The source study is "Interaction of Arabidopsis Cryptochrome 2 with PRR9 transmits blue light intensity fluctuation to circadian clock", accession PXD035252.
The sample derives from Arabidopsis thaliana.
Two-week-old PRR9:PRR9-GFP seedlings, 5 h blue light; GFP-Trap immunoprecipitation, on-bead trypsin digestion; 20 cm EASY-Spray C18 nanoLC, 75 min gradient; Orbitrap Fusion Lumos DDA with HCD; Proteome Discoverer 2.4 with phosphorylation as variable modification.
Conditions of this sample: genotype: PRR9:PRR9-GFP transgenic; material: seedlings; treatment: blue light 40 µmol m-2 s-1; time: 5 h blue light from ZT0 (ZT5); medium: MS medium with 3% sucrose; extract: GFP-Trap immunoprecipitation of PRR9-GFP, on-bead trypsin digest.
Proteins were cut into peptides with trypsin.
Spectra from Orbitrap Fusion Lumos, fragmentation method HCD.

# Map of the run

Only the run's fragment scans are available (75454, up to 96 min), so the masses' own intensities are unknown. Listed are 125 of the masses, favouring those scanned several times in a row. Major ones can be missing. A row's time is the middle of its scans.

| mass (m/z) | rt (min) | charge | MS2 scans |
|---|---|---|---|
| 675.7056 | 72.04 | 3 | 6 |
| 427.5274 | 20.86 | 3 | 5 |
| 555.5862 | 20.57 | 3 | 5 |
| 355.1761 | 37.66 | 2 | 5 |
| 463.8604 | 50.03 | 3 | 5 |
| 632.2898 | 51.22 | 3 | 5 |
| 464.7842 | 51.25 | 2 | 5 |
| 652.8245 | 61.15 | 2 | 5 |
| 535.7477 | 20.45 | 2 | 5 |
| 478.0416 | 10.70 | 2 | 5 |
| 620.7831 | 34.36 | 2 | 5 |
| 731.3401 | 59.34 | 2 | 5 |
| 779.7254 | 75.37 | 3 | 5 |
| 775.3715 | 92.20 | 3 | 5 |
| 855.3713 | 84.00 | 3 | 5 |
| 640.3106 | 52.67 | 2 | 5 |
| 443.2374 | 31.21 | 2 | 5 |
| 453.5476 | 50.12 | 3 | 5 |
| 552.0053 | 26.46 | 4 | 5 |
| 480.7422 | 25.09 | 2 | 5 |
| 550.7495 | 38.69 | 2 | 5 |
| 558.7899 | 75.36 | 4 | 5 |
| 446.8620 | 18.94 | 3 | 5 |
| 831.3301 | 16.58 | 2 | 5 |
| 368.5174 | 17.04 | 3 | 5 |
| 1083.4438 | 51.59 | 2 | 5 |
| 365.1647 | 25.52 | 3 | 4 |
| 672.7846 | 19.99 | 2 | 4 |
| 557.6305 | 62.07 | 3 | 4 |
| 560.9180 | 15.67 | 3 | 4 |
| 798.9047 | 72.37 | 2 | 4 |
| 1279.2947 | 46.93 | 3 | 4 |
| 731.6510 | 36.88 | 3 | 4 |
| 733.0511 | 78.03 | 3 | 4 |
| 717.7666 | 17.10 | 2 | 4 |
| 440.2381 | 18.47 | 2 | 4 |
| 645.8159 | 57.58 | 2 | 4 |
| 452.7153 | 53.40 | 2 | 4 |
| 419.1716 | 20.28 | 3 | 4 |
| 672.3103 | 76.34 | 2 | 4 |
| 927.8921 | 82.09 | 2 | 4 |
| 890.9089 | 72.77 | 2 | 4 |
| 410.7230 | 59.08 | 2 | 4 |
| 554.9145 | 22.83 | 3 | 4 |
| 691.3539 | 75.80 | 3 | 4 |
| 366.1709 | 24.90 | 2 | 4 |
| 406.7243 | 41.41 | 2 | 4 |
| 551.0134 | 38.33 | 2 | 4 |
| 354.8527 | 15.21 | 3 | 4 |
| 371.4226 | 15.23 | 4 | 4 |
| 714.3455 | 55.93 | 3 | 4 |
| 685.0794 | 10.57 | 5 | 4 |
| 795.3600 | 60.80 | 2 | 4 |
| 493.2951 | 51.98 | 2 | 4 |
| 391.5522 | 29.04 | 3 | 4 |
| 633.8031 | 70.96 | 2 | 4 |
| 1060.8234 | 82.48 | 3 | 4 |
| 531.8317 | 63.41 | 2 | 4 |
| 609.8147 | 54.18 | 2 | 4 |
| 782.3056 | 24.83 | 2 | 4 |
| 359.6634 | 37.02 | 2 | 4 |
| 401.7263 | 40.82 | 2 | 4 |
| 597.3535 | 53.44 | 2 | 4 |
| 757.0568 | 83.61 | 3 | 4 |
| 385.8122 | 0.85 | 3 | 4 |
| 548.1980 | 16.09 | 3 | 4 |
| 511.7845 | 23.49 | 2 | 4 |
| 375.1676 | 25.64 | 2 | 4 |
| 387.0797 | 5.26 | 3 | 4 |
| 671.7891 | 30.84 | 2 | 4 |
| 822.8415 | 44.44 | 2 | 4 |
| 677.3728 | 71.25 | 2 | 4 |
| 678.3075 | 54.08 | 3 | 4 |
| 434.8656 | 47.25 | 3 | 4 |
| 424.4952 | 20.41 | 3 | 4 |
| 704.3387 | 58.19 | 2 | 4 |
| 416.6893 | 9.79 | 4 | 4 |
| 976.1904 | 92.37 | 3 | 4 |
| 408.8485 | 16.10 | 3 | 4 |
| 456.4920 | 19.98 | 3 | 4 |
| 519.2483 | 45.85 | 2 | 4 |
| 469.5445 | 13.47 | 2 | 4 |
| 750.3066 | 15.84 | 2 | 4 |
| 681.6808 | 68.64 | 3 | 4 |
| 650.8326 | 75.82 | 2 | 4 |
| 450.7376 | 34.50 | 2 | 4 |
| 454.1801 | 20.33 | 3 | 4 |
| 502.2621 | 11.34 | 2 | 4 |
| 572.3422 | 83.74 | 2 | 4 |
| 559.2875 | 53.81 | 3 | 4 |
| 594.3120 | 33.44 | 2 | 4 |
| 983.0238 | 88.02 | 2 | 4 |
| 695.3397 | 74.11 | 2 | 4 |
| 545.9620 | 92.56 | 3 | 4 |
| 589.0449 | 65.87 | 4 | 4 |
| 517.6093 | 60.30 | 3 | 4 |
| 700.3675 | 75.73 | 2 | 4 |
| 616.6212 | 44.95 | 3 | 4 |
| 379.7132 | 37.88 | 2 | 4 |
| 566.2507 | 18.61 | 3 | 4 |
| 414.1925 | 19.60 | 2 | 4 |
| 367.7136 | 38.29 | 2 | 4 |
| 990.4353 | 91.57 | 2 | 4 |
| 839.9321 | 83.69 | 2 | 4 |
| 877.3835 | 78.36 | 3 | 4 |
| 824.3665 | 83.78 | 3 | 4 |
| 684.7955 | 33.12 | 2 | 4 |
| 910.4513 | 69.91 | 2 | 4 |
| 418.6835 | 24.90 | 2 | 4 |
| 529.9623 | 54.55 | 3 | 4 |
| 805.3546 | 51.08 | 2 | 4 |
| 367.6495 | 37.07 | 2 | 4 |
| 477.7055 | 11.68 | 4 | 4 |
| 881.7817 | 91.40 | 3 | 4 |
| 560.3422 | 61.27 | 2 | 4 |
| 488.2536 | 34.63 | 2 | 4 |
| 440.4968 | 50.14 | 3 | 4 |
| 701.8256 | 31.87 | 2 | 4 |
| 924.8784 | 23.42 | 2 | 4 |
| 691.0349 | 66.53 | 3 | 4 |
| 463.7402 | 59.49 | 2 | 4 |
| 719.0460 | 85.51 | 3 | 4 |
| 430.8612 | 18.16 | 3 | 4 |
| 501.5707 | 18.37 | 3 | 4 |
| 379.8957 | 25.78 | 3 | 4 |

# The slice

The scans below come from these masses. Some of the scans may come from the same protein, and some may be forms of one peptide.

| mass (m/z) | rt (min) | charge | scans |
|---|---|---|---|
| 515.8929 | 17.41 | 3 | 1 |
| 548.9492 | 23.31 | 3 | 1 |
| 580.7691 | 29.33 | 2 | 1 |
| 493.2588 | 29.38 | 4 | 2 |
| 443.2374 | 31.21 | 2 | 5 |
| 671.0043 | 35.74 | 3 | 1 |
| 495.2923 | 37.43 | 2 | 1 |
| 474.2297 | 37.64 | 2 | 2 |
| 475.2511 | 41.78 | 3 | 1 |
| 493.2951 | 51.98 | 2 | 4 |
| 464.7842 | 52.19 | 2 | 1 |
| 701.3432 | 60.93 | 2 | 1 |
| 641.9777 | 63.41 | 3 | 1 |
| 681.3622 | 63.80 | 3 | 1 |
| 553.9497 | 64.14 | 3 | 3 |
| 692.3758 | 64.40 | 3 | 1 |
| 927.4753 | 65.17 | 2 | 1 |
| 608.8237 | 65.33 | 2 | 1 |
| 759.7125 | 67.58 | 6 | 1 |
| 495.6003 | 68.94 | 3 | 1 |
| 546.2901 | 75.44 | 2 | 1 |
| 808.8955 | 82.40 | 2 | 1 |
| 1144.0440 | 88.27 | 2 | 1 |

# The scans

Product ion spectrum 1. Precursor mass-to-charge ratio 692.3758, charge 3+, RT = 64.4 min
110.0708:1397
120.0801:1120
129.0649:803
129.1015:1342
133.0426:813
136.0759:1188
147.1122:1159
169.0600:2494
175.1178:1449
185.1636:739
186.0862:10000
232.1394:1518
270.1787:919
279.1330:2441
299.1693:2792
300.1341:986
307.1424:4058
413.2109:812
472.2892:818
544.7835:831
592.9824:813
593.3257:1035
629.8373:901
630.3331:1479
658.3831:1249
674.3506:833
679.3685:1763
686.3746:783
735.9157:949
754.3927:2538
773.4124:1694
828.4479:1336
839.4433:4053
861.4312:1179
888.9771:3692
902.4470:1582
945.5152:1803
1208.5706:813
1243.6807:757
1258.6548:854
Match: GQIVGIHQRPGDLGLNIC(cam)K, very strong
Protein: Putative elongation factor TypA-like SVR3, chloroplastic (SVR3, F4K410)
What each peak is: 110.0708 imm H | 129.1015 y(1)-H2O+ | 133.0426 imm C(cam) | 147.1122 y(1)+ | 169.0600 b(2)-NH3+ | 186.0862 b(2)+ | 270.1787 internal IVG | 299.1693 b(3)+ | 307.1424 y(2)+ | 592.9824 y(16)+++ | 629.8373 b(12)++ | 686.3746 b(13)++ | 754.3927 y(13)++ | 828.4479 b(16)++ | 839.4433 y(15)++ | 888.9771 y(16)++ | 945.5152 y(17)++ | 1258.6548 b(12)+

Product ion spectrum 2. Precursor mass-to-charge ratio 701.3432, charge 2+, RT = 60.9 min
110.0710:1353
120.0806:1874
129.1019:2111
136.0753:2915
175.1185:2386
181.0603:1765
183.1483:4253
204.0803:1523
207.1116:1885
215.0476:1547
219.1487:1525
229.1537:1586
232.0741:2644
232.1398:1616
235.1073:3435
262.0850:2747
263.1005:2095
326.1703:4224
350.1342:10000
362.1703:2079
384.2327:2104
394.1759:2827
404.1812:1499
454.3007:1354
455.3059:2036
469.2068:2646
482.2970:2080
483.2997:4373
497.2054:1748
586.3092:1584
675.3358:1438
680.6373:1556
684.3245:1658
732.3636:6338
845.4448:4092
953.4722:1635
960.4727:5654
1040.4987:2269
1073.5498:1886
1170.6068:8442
Match: AC(cam)PLDLGTVNEGR, very strong
Protein: Chlorophyllide a oxygenase, chloroplastic (CAO, Q9MBA1)
What each peak is: 175.1185 y(1)+ | 204.0803 a(2)+ | 232.0741 b(2)+ | 232.1398 y(2)+ | 326.1703 internal PLD | 675.3358 y(6)+ | 732.3636 y(7)+ | 845.4448 y(8)+ | 960.4727 y(9)+ | 1073.5498 y(10)+ | 1170.6068 y(11)+

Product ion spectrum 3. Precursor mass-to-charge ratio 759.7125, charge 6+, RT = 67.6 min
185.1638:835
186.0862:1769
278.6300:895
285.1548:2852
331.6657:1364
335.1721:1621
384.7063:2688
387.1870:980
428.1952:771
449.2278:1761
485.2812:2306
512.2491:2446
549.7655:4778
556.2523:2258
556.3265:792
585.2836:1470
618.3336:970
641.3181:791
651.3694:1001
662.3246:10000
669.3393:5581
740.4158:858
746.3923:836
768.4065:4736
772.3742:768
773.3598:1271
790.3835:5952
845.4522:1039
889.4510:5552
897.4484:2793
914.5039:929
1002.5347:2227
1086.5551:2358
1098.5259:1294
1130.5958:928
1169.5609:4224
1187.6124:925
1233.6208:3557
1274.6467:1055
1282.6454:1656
Match: no reliable match

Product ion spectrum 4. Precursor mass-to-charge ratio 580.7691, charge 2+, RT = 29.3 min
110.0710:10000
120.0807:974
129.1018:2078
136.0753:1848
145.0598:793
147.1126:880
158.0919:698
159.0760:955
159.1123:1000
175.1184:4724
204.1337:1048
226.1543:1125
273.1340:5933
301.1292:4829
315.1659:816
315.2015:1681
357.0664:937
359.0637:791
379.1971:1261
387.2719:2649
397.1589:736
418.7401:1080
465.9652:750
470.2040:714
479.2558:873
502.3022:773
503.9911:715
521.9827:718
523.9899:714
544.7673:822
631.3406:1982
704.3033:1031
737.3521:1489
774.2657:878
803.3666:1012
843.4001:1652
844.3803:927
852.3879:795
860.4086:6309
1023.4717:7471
Match: HYNDEDVIR, very strong
Protein: Annexin D1 (ANN1, Q9SYT0)
What each peak is: 110.0710 imm H | 136.0753 imm Y | 158.0919 y(1)-NH3+ | 175.1184 y(1)+ | 273.1340 a(2)+ | 301.1292 b(2)+ | 387.2719 y(3)+ | 397.1589 b(3)-H2O+ | 502.3022 y(4)+ | 631.3406 y(5)+ | 774.2657 b(6)+ | 860.4086 y(7)+ | 1023.4717 y(8)+

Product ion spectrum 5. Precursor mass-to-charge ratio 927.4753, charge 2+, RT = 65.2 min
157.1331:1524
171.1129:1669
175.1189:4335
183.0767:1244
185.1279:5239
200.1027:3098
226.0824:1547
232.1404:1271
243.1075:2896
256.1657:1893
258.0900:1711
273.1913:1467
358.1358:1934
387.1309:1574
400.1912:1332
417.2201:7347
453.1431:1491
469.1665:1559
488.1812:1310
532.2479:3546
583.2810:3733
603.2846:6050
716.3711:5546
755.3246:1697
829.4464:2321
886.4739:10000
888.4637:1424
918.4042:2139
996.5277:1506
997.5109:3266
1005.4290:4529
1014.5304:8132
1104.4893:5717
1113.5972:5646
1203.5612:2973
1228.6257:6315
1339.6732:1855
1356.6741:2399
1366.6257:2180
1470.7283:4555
Match: LAAQNQDVQGLLADNQR, very strong
Protein: Protein FLX-like 1 (FLXL1, Q93V84)
What each peak is: 157.1331 a(2)+ | 171.1129 internal GL | 175.1189 y(1)+ | 185.1279 b(2)+ | 200.1027 internal AQ | 243.1075 internal QN | 256.1657 b(3)+ | 358.1358 internal NQD | 400.1912 y(3)-NH3+ | 417.2201 y(3)+ | 532.2479 y(4)+ | 603.2846 y(5)+ | 716.3711 y(6)+ | 829.4464 y(7)+ | 886.4739 y(8)+ | 996.5277 y(9)-H2O+ | 997.5109 y(9)-NH3+ | 1014.5304 y(9)+ | 1113.5972 y(10)+ | 1228.6257 y(11)+ | 1356.6741 y(12)+ | 1470.7283 y(13)+

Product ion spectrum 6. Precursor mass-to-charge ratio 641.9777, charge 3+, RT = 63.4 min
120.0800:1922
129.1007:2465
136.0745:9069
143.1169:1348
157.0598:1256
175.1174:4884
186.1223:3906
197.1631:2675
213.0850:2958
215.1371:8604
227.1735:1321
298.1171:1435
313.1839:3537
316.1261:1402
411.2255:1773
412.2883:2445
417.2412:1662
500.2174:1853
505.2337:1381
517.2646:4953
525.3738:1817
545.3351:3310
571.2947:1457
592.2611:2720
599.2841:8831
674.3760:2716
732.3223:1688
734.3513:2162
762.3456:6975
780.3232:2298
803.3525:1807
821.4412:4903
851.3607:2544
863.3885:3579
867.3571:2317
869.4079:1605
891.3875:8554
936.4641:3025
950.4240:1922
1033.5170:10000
Match: (cam)-NRDGVYEPDFEKLER, weak; NRD(cam)GVYEPDFEKLER, very weak
The fragments leave the site open.
Protein: Chlorophyll a-b binding protein, chloroplastic (AN1_LOCUS1714, A0A654EA44), if the peptide is right
What each peak is (best match): 120.0800 imm F | 136.0745 imm Y | 175.1174 y(1)+ | 213.0850 internal PD | 411.2255 y(6)++ | 417.2412 y(3)+ | 500.2174 b(4)+ | 517.2646 y(8)++ | 545.3351 y(4)+ | 599.2841 b(5)+ | 674.3760 y(5)+ | 734.3513 a(6)+ | 762.3456 b(6)+ | 821.4412 y(6)+ | 863.3885 a(7)+ | 891.3875 b(7)+ | 936.4641 y(7)+ | 1033.5170 y(8)+

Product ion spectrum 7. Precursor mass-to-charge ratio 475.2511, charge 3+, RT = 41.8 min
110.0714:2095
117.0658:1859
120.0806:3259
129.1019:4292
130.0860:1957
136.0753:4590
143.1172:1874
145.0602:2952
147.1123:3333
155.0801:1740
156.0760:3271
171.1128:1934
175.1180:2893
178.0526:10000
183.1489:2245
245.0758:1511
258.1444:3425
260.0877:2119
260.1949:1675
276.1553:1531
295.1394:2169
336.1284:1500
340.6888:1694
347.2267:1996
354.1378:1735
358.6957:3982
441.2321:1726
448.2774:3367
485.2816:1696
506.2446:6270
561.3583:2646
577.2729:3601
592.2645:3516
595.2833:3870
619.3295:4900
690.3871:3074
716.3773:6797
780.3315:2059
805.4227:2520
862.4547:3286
Match: IQHESIPLTEEK, very strong
Protein: Proton pump-interactor 1 (PPI1, O23144)
What each peak is: 110.0714 imm H | 129.1019 y(1)-H2O+ | 130.0860 y(1)-NH3+ | 147.1123 y(1)+ | 258.1444 y(2)-H2O+ | 276.1553 y(2)+ | 336.1284 internal HES-H2O | 354.1378 internal HES | 358.6957 y(6)++ | 441.2321 internal PLTE | 506.2446 y(4)+ | 577.2729 b(5)-H2O+ | 595.2833 b(5)+ | 619.3295 y(5)+ | 716.3773 y(6)+ | 805.4227 b(7)+
Apparently also in the isolation window: SGDELTSLK (2+), giving 145.0602 b(2)+ | 260.0877 b(3)+ | 260.1949 y(2)+ | 347.2267 y(3)+ | 448.2774 y(4)+ | 561.3583 y(5)+ | 862.4547 y(8)+

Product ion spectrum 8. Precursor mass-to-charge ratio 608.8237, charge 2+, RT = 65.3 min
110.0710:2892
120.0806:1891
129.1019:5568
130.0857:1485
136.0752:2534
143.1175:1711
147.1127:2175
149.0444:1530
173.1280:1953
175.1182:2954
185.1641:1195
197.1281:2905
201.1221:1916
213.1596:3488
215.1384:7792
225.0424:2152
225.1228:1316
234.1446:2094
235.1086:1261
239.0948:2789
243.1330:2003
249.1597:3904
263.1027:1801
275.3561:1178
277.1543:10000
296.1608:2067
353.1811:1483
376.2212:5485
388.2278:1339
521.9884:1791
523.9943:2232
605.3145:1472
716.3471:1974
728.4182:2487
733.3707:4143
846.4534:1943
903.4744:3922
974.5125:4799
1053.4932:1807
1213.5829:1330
Match: ELAGLQEELSK, very strong
Protein: Chlorophyllide a oxygenase, chloroplastic (CAO, Q9MBA1)
What each peak is: 129.1019 y(1)-H2O+ | 130.0857 y(1)-NH3+ | 147.1127 y(1)+ | 215.1384 a(2)+ | 225.1228 b(2)-H2O+ | 234.1446 y(2)+ | 243.1330 b(2)+ | 296.1608 b(3)-H2O+ | 353.1811 b(4)-H2O+ | 605.3145 y(5)+ | 716.3471 y(6)-NH3+ | 733.3707 y(6)+ | 846.4534 y(7)+ | 903.4744 y(8)+ | 974.5125 y(9)+

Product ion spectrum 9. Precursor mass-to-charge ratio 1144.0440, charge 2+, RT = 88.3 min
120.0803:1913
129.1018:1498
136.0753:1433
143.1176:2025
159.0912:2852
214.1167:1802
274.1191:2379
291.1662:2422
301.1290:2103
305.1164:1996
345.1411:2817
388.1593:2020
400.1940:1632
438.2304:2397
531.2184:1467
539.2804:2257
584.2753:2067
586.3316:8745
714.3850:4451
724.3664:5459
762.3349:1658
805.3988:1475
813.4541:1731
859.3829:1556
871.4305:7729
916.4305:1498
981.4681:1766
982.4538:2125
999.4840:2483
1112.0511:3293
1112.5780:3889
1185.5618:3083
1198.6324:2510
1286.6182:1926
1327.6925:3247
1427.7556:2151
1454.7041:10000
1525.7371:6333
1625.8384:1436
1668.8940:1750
Match: SSTSWNVAPATWQFGQTFSGK, very strong
Protein: Expansin-A3 (EXPA3, O80932)
What each peak is: 120.0803 imm F | 129.1018 y(1)-H2O+ | 159.0912 imm W | 214.1167 internal NV | 274.1191 internal SW | 291.1662 y(3)+ | 301.1290 internal WN | 345.1411 b(4)-H2O+ | 388.1593 internal SWN | 400.1940 internal WNV | 438.2304 y(4)+ | 531.2184 b(5)-H2O+ | 539.2804 y(5)+ | 584.2753 y(10)-H2O++ | 724.3664 y(7)+ | 762.3349 b(7)+ | 871.4305 y(8)+ | 981.4681 y(9)-H2O+ | 982.4538 y(9)-NH3+ | 999.4840 y(9)+ | 1185.5618 y(10)+ | 1286.6182 y(11)+ | 1454.7041 y(13)+ | 1525.7371 y(14)+

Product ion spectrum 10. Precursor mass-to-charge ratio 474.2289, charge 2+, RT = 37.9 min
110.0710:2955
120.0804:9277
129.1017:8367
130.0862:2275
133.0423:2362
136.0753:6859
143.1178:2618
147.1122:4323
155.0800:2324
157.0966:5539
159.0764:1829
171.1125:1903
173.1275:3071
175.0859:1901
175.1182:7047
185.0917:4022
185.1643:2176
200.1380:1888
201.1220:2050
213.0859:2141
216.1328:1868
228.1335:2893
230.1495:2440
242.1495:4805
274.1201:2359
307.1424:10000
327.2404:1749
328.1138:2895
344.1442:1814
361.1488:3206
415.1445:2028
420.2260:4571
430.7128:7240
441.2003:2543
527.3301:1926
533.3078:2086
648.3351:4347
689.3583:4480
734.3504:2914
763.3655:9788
Match: SPDDIIC(cam)K, very strong
Protein: MLP-like protein 328 (MLP328, Q9ZVF3)
What each peak is: 129.1017 y(1)-H2O+ | 130.0862 y(1)-NH3+ | 133.0423 imm C(cam) | 147.1122 y(1)+ | 157.0966 a(2)+ | 185.0917 b(2)+ | 307.1424 y(2)+ | 328.1138 internal PDD | 344.1442 internal DDI | 415.1445 b(4)+ | 420.2260 y(3)+ | 430.7128 y(7)++ | 533.3078 y(4)+ | 648.3351 y(5)+ | 763.3655 y(6)+

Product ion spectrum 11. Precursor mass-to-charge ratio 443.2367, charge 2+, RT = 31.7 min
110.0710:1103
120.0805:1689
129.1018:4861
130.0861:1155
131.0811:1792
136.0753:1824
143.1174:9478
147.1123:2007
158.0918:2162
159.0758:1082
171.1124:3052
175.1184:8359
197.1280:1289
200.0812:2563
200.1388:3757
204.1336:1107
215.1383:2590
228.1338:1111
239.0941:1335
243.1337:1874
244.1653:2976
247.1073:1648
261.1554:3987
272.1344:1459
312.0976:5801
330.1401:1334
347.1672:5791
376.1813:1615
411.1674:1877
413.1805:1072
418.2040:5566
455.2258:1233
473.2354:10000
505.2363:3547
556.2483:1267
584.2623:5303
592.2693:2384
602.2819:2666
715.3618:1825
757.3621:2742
Match: GLIEPDGGK, very strong
Protein: ATP sulfurylase 4, chloroplastic (APS4, Q9S7D8) (or a close relative)
What each peak is: 129.1018 y(1)-H2O+ | 130.0861 y(1)-NH3+ | 143.1174 a(2)+ | 147.1123 y(1)+ | 171.1124 b(2)+ | 204.1336 y(2)+ | 261.1554 y(3)+ | 376.1813 y(4)+ | 455.2258 y(5)-H2O+ | 473.2354 y(5)+ | 584.2623 y(6)-H2O+ | 602.2819 y(6)+ | 715.3618 y(7)+

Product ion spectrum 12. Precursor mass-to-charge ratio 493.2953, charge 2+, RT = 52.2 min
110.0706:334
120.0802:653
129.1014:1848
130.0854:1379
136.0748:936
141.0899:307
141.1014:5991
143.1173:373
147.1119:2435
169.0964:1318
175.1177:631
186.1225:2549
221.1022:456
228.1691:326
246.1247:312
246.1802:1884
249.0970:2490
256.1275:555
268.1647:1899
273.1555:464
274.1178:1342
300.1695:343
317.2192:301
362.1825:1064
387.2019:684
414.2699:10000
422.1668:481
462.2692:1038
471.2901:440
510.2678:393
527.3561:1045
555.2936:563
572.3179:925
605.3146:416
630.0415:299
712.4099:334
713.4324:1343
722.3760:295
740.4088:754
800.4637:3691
Match: (cam)-KSWIPAVK, strong
Protein: Chlorophyll a-b binding protein, chloroplastic (AN1_LOCUS1714, A0A654EA44)
What each peak is: 129.1014 y(1)-H2O+ | 130.0854 y(1)-NH3+ | 141.1014 internal PA-CO | 147.1119 y(1)+ | 169.0964 internal PA | 186.1225 b(1)+ | 228.1691 y(2)-H2O+ | 246.1247 internal SW-CO | 246.1802 y(2)+ | 256.1275 b(2)-NH3+ | 268.1647 internal PAV | 273.1555 b(2)+ | 274.1178 internal SW | 300.1695 internal WI | 317.2192 y(3)+ | 387.2019 internal SWI | 414.2699 y(4)+ | 527.3561 y(5)+ | 555.2936 b(4)-NH3+ | 572.3179 b(4)+ | 712.4099 a(6)+ | 713.4324 y(6)+ | 740.4088 b(6)+ | 800.4637 y(7)+

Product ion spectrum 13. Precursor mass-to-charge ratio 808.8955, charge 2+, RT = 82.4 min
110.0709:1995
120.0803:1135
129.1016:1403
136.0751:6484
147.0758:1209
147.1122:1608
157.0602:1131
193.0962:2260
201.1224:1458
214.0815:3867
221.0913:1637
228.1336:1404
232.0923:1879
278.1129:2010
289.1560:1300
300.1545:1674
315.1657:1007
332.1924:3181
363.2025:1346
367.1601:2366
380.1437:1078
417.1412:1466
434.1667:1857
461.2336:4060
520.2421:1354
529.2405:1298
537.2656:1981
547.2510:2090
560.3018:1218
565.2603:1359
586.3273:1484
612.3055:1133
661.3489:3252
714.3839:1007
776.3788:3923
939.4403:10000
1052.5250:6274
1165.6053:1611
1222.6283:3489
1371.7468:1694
Match: SSGYGLIYDTVENAK, very strong
Protein: Small ribosomal subunit protein eS24y (RPS24B, Q8LC83)
What each peak is: 129.1016 y(1)-H2O+ | 136.0751 imm Y | 147.0758 a(2)+ | 147.1122 y(1)+ | 157.0602 b(2)-H2O+ | 193.0962 internal GY-CO | 201.1224 y(2)-NH3+ | 214.0815 b(3)-H2O+ | 221.0913 internal GY | 232.0923 b(3)+ | 278.1129 internal GYG | 315.1657 y(3)-NH3+ | 332.1924 y(3)+ | 380.1437 internal YDT | 434.1667 b(5)-H2O+ | 461.2336 y(4)+ | 537.2656 a(6)+ | 547.2510 b(6)-H2O+ | 560.3018 y(5)+ | 565.2603 b(6)+ | 661.3489 y(6)+ | 776.3788 y(7)+ | 939.4403 y(8)+ | 1052.5250 y(9)+ | 1165.6053 y(10)+ | 1222.6283 y(11)+

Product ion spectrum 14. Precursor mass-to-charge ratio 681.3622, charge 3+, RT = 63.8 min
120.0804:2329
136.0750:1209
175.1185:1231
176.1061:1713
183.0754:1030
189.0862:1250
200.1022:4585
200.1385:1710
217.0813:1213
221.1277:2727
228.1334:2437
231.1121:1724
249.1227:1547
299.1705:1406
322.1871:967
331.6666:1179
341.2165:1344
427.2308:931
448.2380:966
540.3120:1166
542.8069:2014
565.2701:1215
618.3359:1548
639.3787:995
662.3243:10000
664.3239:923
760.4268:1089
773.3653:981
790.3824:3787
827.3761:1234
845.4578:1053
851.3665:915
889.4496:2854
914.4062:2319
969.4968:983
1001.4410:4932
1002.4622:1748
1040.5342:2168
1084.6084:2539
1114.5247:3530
Match: SEGEILVTEPQVSDGVVKR, weak
Protein: Protein VASCULAR ASSOCIATED DEATH 1, chloroplastic (VAD1, F4HVW5), if the peptide is right
What each peak is: 175.1185 y(1)+ | 189.0862 a(2)+ | 217.0813 b(2)+ | 542.8069 y(10)++ | 760.4268 y(7)+ | 1084.6084 y(10)+

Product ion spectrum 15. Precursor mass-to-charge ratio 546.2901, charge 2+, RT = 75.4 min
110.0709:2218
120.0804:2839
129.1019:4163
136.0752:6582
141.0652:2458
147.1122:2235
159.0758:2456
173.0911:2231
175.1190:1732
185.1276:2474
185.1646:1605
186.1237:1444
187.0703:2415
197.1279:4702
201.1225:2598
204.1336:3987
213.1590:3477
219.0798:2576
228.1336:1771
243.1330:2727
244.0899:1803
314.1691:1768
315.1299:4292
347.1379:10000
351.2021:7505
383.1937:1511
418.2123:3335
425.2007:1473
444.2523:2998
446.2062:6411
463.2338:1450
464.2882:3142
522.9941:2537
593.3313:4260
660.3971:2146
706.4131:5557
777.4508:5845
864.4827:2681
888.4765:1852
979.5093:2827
Match: ADQALEIFGK, very strong
Protein: Pentatricopeptide repeat-containing protein At3g04760, chloroplastic (At3g04760, Q9SR00)
What each peak is: 120.0804 imm F | 129.1019 y(1)-H2O+ | 147.1122 y(1)+ | 159.0758 a(2)+ | 186.1237 y(2)-H2O+ | 187.0703 b(2)+ | 204.1336 y(2)+ | 314.1691 internal ALE | 315.1299 b(3)+ | 351.2021 y(3)+ | 444.2523 y(8)-H2O++ | 464.2882 y(4)+ | 593.3313 y(5)+ | 706.4131 y(6)+ | 777.4508 y(7)+ | 888.4765 y(8)-NH3+

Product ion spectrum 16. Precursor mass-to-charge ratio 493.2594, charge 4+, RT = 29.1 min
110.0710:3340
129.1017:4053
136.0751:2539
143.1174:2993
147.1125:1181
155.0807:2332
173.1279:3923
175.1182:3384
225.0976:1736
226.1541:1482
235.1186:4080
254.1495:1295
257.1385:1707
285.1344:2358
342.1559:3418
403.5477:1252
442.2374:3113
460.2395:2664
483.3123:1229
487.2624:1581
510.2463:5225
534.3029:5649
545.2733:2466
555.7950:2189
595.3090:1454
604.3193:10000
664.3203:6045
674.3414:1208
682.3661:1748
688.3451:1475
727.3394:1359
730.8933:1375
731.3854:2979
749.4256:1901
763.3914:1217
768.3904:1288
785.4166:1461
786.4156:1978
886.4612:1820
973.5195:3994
Match: HFGPAPGVPHSHSKPYVR, very strong
Protein: Large ribosomal subunit protein eL18y (RPL18B, P42791)
What each peak is: 110.0710 imm H | 136.0751 imm Y | 155.0807 internal GP | 175.1182 y(1)+ | 225.0976 internal HS | 226.1541 internal KP | 235.1186 internal PH | 254.1495 internal PGV | 257.1385 a(2)+ | 285.1344 b(2)+ | 342.1559 b(3)+ | 487.2624 y(8)++ | 510.2463 b(5)+ | 534.3029 y(4)+ | 555.7950 y(9)++ | 595.3090 y(10)-H2O++ | 604.3193 y(10)++ | 664.3203 b(7)+ | 674.3414 internal PHSHSK | 682.3661 y(12)++ | 730.8933 y(13)++ | 749.4256 y(6)+ | 763.3914 b(8)+ | 973.5195 y(8)+

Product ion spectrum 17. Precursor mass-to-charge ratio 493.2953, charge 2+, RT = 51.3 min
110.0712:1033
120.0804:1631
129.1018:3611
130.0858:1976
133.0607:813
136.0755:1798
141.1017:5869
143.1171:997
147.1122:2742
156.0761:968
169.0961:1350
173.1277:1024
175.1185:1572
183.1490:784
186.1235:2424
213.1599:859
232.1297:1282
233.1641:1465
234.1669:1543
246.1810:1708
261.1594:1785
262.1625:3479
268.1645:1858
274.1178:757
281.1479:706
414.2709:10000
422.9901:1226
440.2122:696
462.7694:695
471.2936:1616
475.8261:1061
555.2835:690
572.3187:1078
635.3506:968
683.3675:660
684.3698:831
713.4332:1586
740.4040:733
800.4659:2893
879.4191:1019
The same precursor as scan 12. Shared peaks include that scan's b(1)+, b(4)+, b(6)+, y(1)+, y(2)+, y(4)+, y(6)+ and y(7)+.
Match: (cam)-KSWIPAVK, strong
Protein: Chlorophyll a-b binding protein, chloroplastic (AN1_LOCUS1714, A0A654EA44)
What each peak is: 129.1018 y(1)-H2O+ | 130.0858 y(1)-NH3+ | 147.1122 y(1)+ | 186.1235 b(1)+ | 246.1810 y(2)+ | 268.1645 internal PAV | 414.2709 y(4)+ | 572.3187 b(4)+ | 713.4332 y(6)+ | 740.4040 b(6)+ | 800.4659 y(7)+

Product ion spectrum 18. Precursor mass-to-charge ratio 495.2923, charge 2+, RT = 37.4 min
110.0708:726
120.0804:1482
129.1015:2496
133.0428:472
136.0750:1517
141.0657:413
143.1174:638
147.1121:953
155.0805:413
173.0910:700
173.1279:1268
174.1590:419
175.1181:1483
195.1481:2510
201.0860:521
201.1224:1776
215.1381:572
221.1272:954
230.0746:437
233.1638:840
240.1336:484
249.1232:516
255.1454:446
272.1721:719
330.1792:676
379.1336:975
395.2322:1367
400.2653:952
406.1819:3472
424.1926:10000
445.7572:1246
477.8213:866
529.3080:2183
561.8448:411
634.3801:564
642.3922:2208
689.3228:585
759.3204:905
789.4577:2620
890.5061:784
Match: VTFIEKPR, very strong
Protein: Vacuolar protein sorting-associated protein 41 homolog (VPS41, P93043)
What each peak is: 120.0804 imm F | 173.1279 a(2)+ | 175.1181 y(1)+ | 201.1224 b(2)+ | 255.1454 y(2)-NH3+ | 272.1721 y(2)+ | 330.1792 b(3)-H2O+ | 395.2322 y(6)++ | 400.2653 y(3)+ | 445.7572 y(7)++ | 529.3080 y(4)+ | 642.3922 y(5)+ | 789.4577 y(6)+ | 890.5061 y(7)+

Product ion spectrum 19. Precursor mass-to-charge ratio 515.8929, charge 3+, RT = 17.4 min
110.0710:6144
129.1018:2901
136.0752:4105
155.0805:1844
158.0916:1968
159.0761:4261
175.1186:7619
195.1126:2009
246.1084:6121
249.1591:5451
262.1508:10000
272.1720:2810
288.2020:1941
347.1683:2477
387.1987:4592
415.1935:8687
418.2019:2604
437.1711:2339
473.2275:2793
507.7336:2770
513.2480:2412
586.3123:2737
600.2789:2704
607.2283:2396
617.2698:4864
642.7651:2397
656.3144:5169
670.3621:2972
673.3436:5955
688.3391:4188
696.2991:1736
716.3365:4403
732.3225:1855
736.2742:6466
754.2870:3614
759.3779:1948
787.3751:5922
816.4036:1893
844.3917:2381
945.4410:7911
Match: RGVC(cam)LSHEDDDSR, very strong
Protein: Vacuolar protein sorting-associated protein 41 homolog (VPS41, P93043)
What each peak is: 110.0710 imm H | 158.0916 y(1)-NH3+ | 175.1186 y(1)+ | 262.1508 y(2)+ | 437.1711 y(7)++ | 473.2275 b(4)+ | 586.3123 b(5)+ | 607.2283 y(5)+ | 642.7651 b(11)++ | 656.3144 b(6)-NH3+ | 673.3436 b(6)+ | 736.2742 y(6)+

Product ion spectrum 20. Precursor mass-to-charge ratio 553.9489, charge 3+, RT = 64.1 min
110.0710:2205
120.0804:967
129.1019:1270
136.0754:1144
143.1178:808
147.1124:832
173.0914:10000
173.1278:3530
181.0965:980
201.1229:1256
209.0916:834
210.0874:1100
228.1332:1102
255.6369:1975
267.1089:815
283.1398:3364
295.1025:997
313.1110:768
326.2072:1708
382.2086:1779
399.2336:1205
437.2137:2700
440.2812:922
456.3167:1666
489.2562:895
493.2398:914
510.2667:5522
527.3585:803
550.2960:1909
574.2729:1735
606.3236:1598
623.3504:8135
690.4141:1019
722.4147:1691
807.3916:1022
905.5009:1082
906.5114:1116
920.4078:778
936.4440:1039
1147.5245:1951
Match: KVDGIEEHELHEPK, strong
Protein: HSP20-like chaperones superfamily protein (At1g76780, A0A1P8AQG9)
What each peak is: 110.0710 imm H | 129.1019 y(1)-H2O+ | 147.1124 y(1)+ | 255.6369 y(4)++ | 382.2086 b(4)-H2O+ | 493.2398 y(4)-NH3+ | 510.2667 y(4)+ | 574.2729 y(9)++ | 606.3236 y(5)-NH3+ | 623.3504 y(5)+

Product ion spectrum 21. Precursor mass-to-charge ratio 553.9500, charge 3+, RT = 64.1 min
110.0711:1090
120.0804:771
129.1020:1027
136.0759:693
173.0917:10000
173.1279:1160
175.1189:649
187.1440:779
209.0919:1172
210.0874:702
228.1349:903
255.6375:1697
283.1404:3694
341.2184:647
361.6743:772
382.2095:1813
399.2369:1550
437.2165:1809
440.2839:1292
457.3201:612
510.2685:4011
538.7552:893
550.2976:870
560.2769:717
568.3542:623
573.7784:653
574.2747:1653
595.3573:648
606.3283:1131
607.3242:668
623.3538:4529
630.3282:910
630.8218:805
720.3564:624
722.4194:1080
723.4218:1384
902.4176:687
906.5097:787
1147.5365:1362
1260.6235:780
Same precursor as scan 20 and at about the same time. The peaks in common include scan 20's y(4)+, y(4)++, y(5)+ and y(9)++.
Match: KVDGIEEHELHEPK, strong
Protein: HSP20-like chaperones superfamily protein (At1g76780, A0A1P8AQG9)
What each peak is: 110.0711 imm H | 129.1020 y(1)-H2O+ | 255.6375 y(4)++ | 382.2095 b(4)-H2O+ | 510.2685 y(4)+ | 574.2747 y(9)++ | 606.3283 y(5)-NH3+ | 623.3538 y(5)+ | 630.8218 y(10)++ | 1147.5365 y(9)+ | 1260.6235 y(10)+

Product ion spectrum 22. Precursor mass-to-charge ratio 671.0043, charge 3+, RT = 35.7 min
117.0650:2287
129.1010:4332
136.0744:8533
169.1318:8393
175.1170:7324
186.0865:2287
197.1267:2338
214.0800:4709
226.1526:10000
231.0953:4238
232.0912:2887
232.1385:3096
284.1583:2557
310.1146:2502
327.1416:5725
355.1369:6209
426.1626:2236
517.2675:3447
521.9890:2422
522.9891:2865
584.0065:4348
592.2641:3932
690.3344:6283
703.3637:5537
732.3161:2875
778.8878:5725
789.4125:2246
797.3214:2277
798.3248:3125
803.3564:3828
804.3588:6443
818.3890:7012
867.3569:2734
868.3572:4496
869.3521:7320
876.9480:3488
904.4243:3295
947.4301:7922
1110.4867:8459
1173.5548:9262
Match: EEPVSAPKPDATVAQNTEK, strong
Protein: Proton pump-interactor 1 (PPI1, O23144)
What each peak is: 129.1010 y(1)-H2O+ | 231.0953 a(2)+ | 690.3344 y(6)+ | 778.8878 y(15)++ | 789.4125 y(7)+ | 876.9480 y(17)++ | 1173.5548 y(11)+

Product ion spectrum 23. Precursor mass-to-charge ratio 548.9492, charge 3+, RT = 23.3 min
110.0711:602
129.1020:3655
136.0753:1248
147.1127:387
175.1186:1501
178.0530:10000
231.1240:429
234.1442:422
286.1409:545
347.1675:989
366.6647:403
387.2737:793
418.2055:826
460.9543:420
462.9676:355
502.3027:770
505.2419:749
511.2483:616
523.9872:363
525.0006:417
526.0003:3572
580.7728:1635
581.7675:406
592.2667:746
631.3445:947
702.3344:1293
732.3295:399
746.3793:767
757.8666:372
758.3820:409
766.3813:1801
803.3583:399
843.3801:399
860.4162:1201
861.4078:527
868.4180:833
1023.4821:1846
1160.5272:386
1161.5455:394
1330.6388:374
Against scan 4, this peptide measures about 484.30 Da heavier. Recurring here: scan 4's y(1)+, y(3)+, y(4)+, y(5)+, y(7)+ and y(8)+.
Match: IKDKHYNDEDVIR, very strong
Protein: Annexin D1 (ANN1, Q9SYT0)
What each peak is: 110.0711 imm H | 136.0753 imm Y | 175.1186 y(1)+ | 387.2737 y(3)+ | 502.3027 y(4)+ | 580.7728 y(9)++ | 631.3445 y(5)+ | 702.3344 y(11)++ | 746.3793 y(6)+ | 757.8666 y(12)-NH3++ | 766.3813 y(12)++ | 843.3801 y(7)-NH3+ | 860.4162 y(7)+ | 1023.4821 y(8)+ | 1160.5272 y(9)+

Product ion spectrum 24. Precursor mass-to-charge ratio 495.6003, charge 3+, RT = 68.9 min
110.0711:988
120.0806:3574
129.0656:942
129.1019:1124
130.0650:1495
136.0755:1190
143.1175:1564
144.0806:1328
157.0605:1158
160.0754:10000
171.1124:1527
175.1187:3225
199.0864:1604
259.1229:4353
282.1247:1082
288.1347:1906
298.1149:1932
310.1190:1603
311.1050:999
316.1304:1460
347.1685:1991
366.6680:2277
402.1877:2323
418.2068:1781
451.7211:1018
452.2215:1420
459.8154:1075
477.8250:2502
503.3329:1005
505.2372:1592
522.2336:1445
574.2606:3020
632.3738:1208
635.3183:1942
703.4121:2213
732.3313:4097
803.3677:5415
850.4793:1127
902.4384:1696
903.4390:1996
Match: HSAPELFAELSKR, very strong
Protein: RAP domain-containing protein, chloroplastic (RAP, Q8VZE7)
What each peak is: 110.0711 imm H | 120.0806 imm F | 175.1187 y(1)+ | 418.2068 b(8)-H2O++ | 503.3329 y(4)+ | 522.2336 b(5)+ | 632.3738 y(5)+ | 635.3183 b(6)+ | 703.4121 y(6)+ | 850.4793 y(7)+

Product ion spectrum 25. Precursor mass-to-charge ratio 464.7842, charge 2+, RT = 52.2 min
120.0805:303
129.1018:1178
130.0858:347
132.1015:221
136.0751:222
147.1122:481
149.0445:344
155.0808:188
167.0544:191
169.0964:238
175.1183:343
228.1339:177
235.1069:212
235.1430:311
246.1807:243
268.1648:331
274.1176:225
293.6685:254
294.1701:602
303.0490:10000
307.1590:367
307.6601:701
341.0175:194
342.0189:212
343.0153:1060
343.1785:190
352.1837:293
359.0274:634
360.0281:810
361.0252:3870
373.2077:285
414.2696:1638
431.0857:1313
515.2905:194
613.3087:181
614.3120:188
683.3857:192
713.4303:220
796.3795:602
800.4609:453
Compared with scan 12, this peptide measures about 57.02 Da lighter. Shared peaks include that scan's y(1)+, y(2)+, y(4)+, y(6)+ and y(7)+. Moved by the same mass: that scan's b(4)+ to 515.2905, b(6)+ to 683.3857.
Match: KSWIPAVK, strong
Protein: Chlorophyll a-b binding protein, chloroplastic (AN1_LOCUS1714, A0A654EA44)
What each peak is: 129.1018 y(1)-H2O+ | 130.0858 y(1)-NH3+ | 147.1122 y(1)+ | 246.1807 y(2)+ | 414.2696 y(4)+ | 515.2905 b(4)+ | 683.3857 b(6)+ | 713.4303 y(6)+ | 800.4609 y(7)+

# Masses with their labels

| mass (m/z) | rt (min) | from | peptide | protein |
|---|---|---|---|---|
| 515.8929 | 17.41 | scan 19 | RGVC(cam)LSHEDDDSR | VPS41 |
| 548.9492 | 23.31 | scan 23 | IKDKHYNDEDVIR | ANN1 |
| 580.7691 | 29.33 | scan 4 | HYNDEDVIR | ANN1 |
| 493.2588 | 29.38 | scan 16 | HFGPAPGVPHSHSKPYVR | RPL18B |
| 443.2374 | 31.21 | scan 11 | GLIEPDGGK | APS4 (or a close relative) |
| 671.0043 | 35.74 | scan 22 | EEPVSAPKPDATVAQNTEK | PPI1 |
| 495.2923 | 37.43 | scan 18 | VTFIEKPR | VPS41 |
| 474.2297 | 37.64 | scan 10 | SPDDIIC(cam)K | MLP328 |
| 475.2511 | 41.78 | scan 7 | IQHESIPLTEEK | PPI1 |
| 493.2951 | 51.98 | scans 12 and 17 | (cam)-KSWIPAVK | Chlorophyll a-b binding protein, chloroplastic (A0A654EA44) |
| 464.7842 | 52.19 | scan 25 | KSWIPAVK | Chlorophyll a-b binding protein, chloroplastic (A0A654EA44) |
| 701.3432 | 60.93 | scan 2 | AC(cam)PLDLGTVNEGR | CAO |
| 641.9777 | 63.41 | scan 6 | (cam)-NRDGVYEPDFEKLER (uncertain) | Chlorophyll a-b binding protein, chloroplastic (A0A654EA44), if the peptide is right |
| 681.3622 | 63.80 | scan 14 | SEGEILVTEPQVSDGVVKR (uncertain) | VAD1, if the peptide is right |
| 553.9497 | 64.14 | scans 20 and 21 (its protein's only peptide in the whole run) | KVDGIEEHELHEPK | HSP20-like chaperones superfamily protein (A0A1P8AQG9) (rests on one peptide) |
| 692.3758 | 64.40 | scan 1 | GQIVGIHQRPGDLGLNIC(cam)K | SVR3 |
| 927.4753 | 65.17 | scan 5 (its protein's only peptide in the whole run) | LAAQNQDVQGLLADNQR | FLXL1 (rests on one peptide) |
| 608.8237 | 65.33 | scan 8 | ELAGLQEELSK | CAO |
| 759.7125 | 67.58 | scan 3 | not assigned | - |
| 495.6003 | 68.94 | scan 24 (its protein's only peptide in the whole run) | HSAPELFAELSKR | RAP (rests on one peptide) |
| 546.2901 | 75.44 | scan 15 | ADQALEIFGK | At3g04760 |
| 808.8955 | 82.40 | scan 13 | SSGYGLIYDTVENAK | RPS24B |
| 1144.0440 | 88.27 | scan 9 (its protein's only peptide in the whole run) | SSTSWNVAPATWQFGQTFSGK | EXPA3 (rests on one peptide) |

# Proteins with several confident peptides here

- Scans 2 and 8: 2 peptides of Chlorophyllide a oxygenase, chloroplastic (CAO, Q9MBA1). These scans cover residues 129-139 and 266-278 of its 536 residues.
- Scans 4 and 23: 2 peptides of Annexin D1 (ANN1, Q9SYT0). These scans cover residues 179-191 of its 317 residues.
- Scans 7 and 22: 2 peptides of Proton pump-interactor 1 (PPI1, O23144). These scans cover residues 193-204 and 417-435 of its 612 residues.
- Scans 18 and 19: 2 peptides of Vacuolar protein sorting-associated protein 41 homolog (VPS41, P93043). These scans cover residues 219-226 and 838-850 of its 980 residues.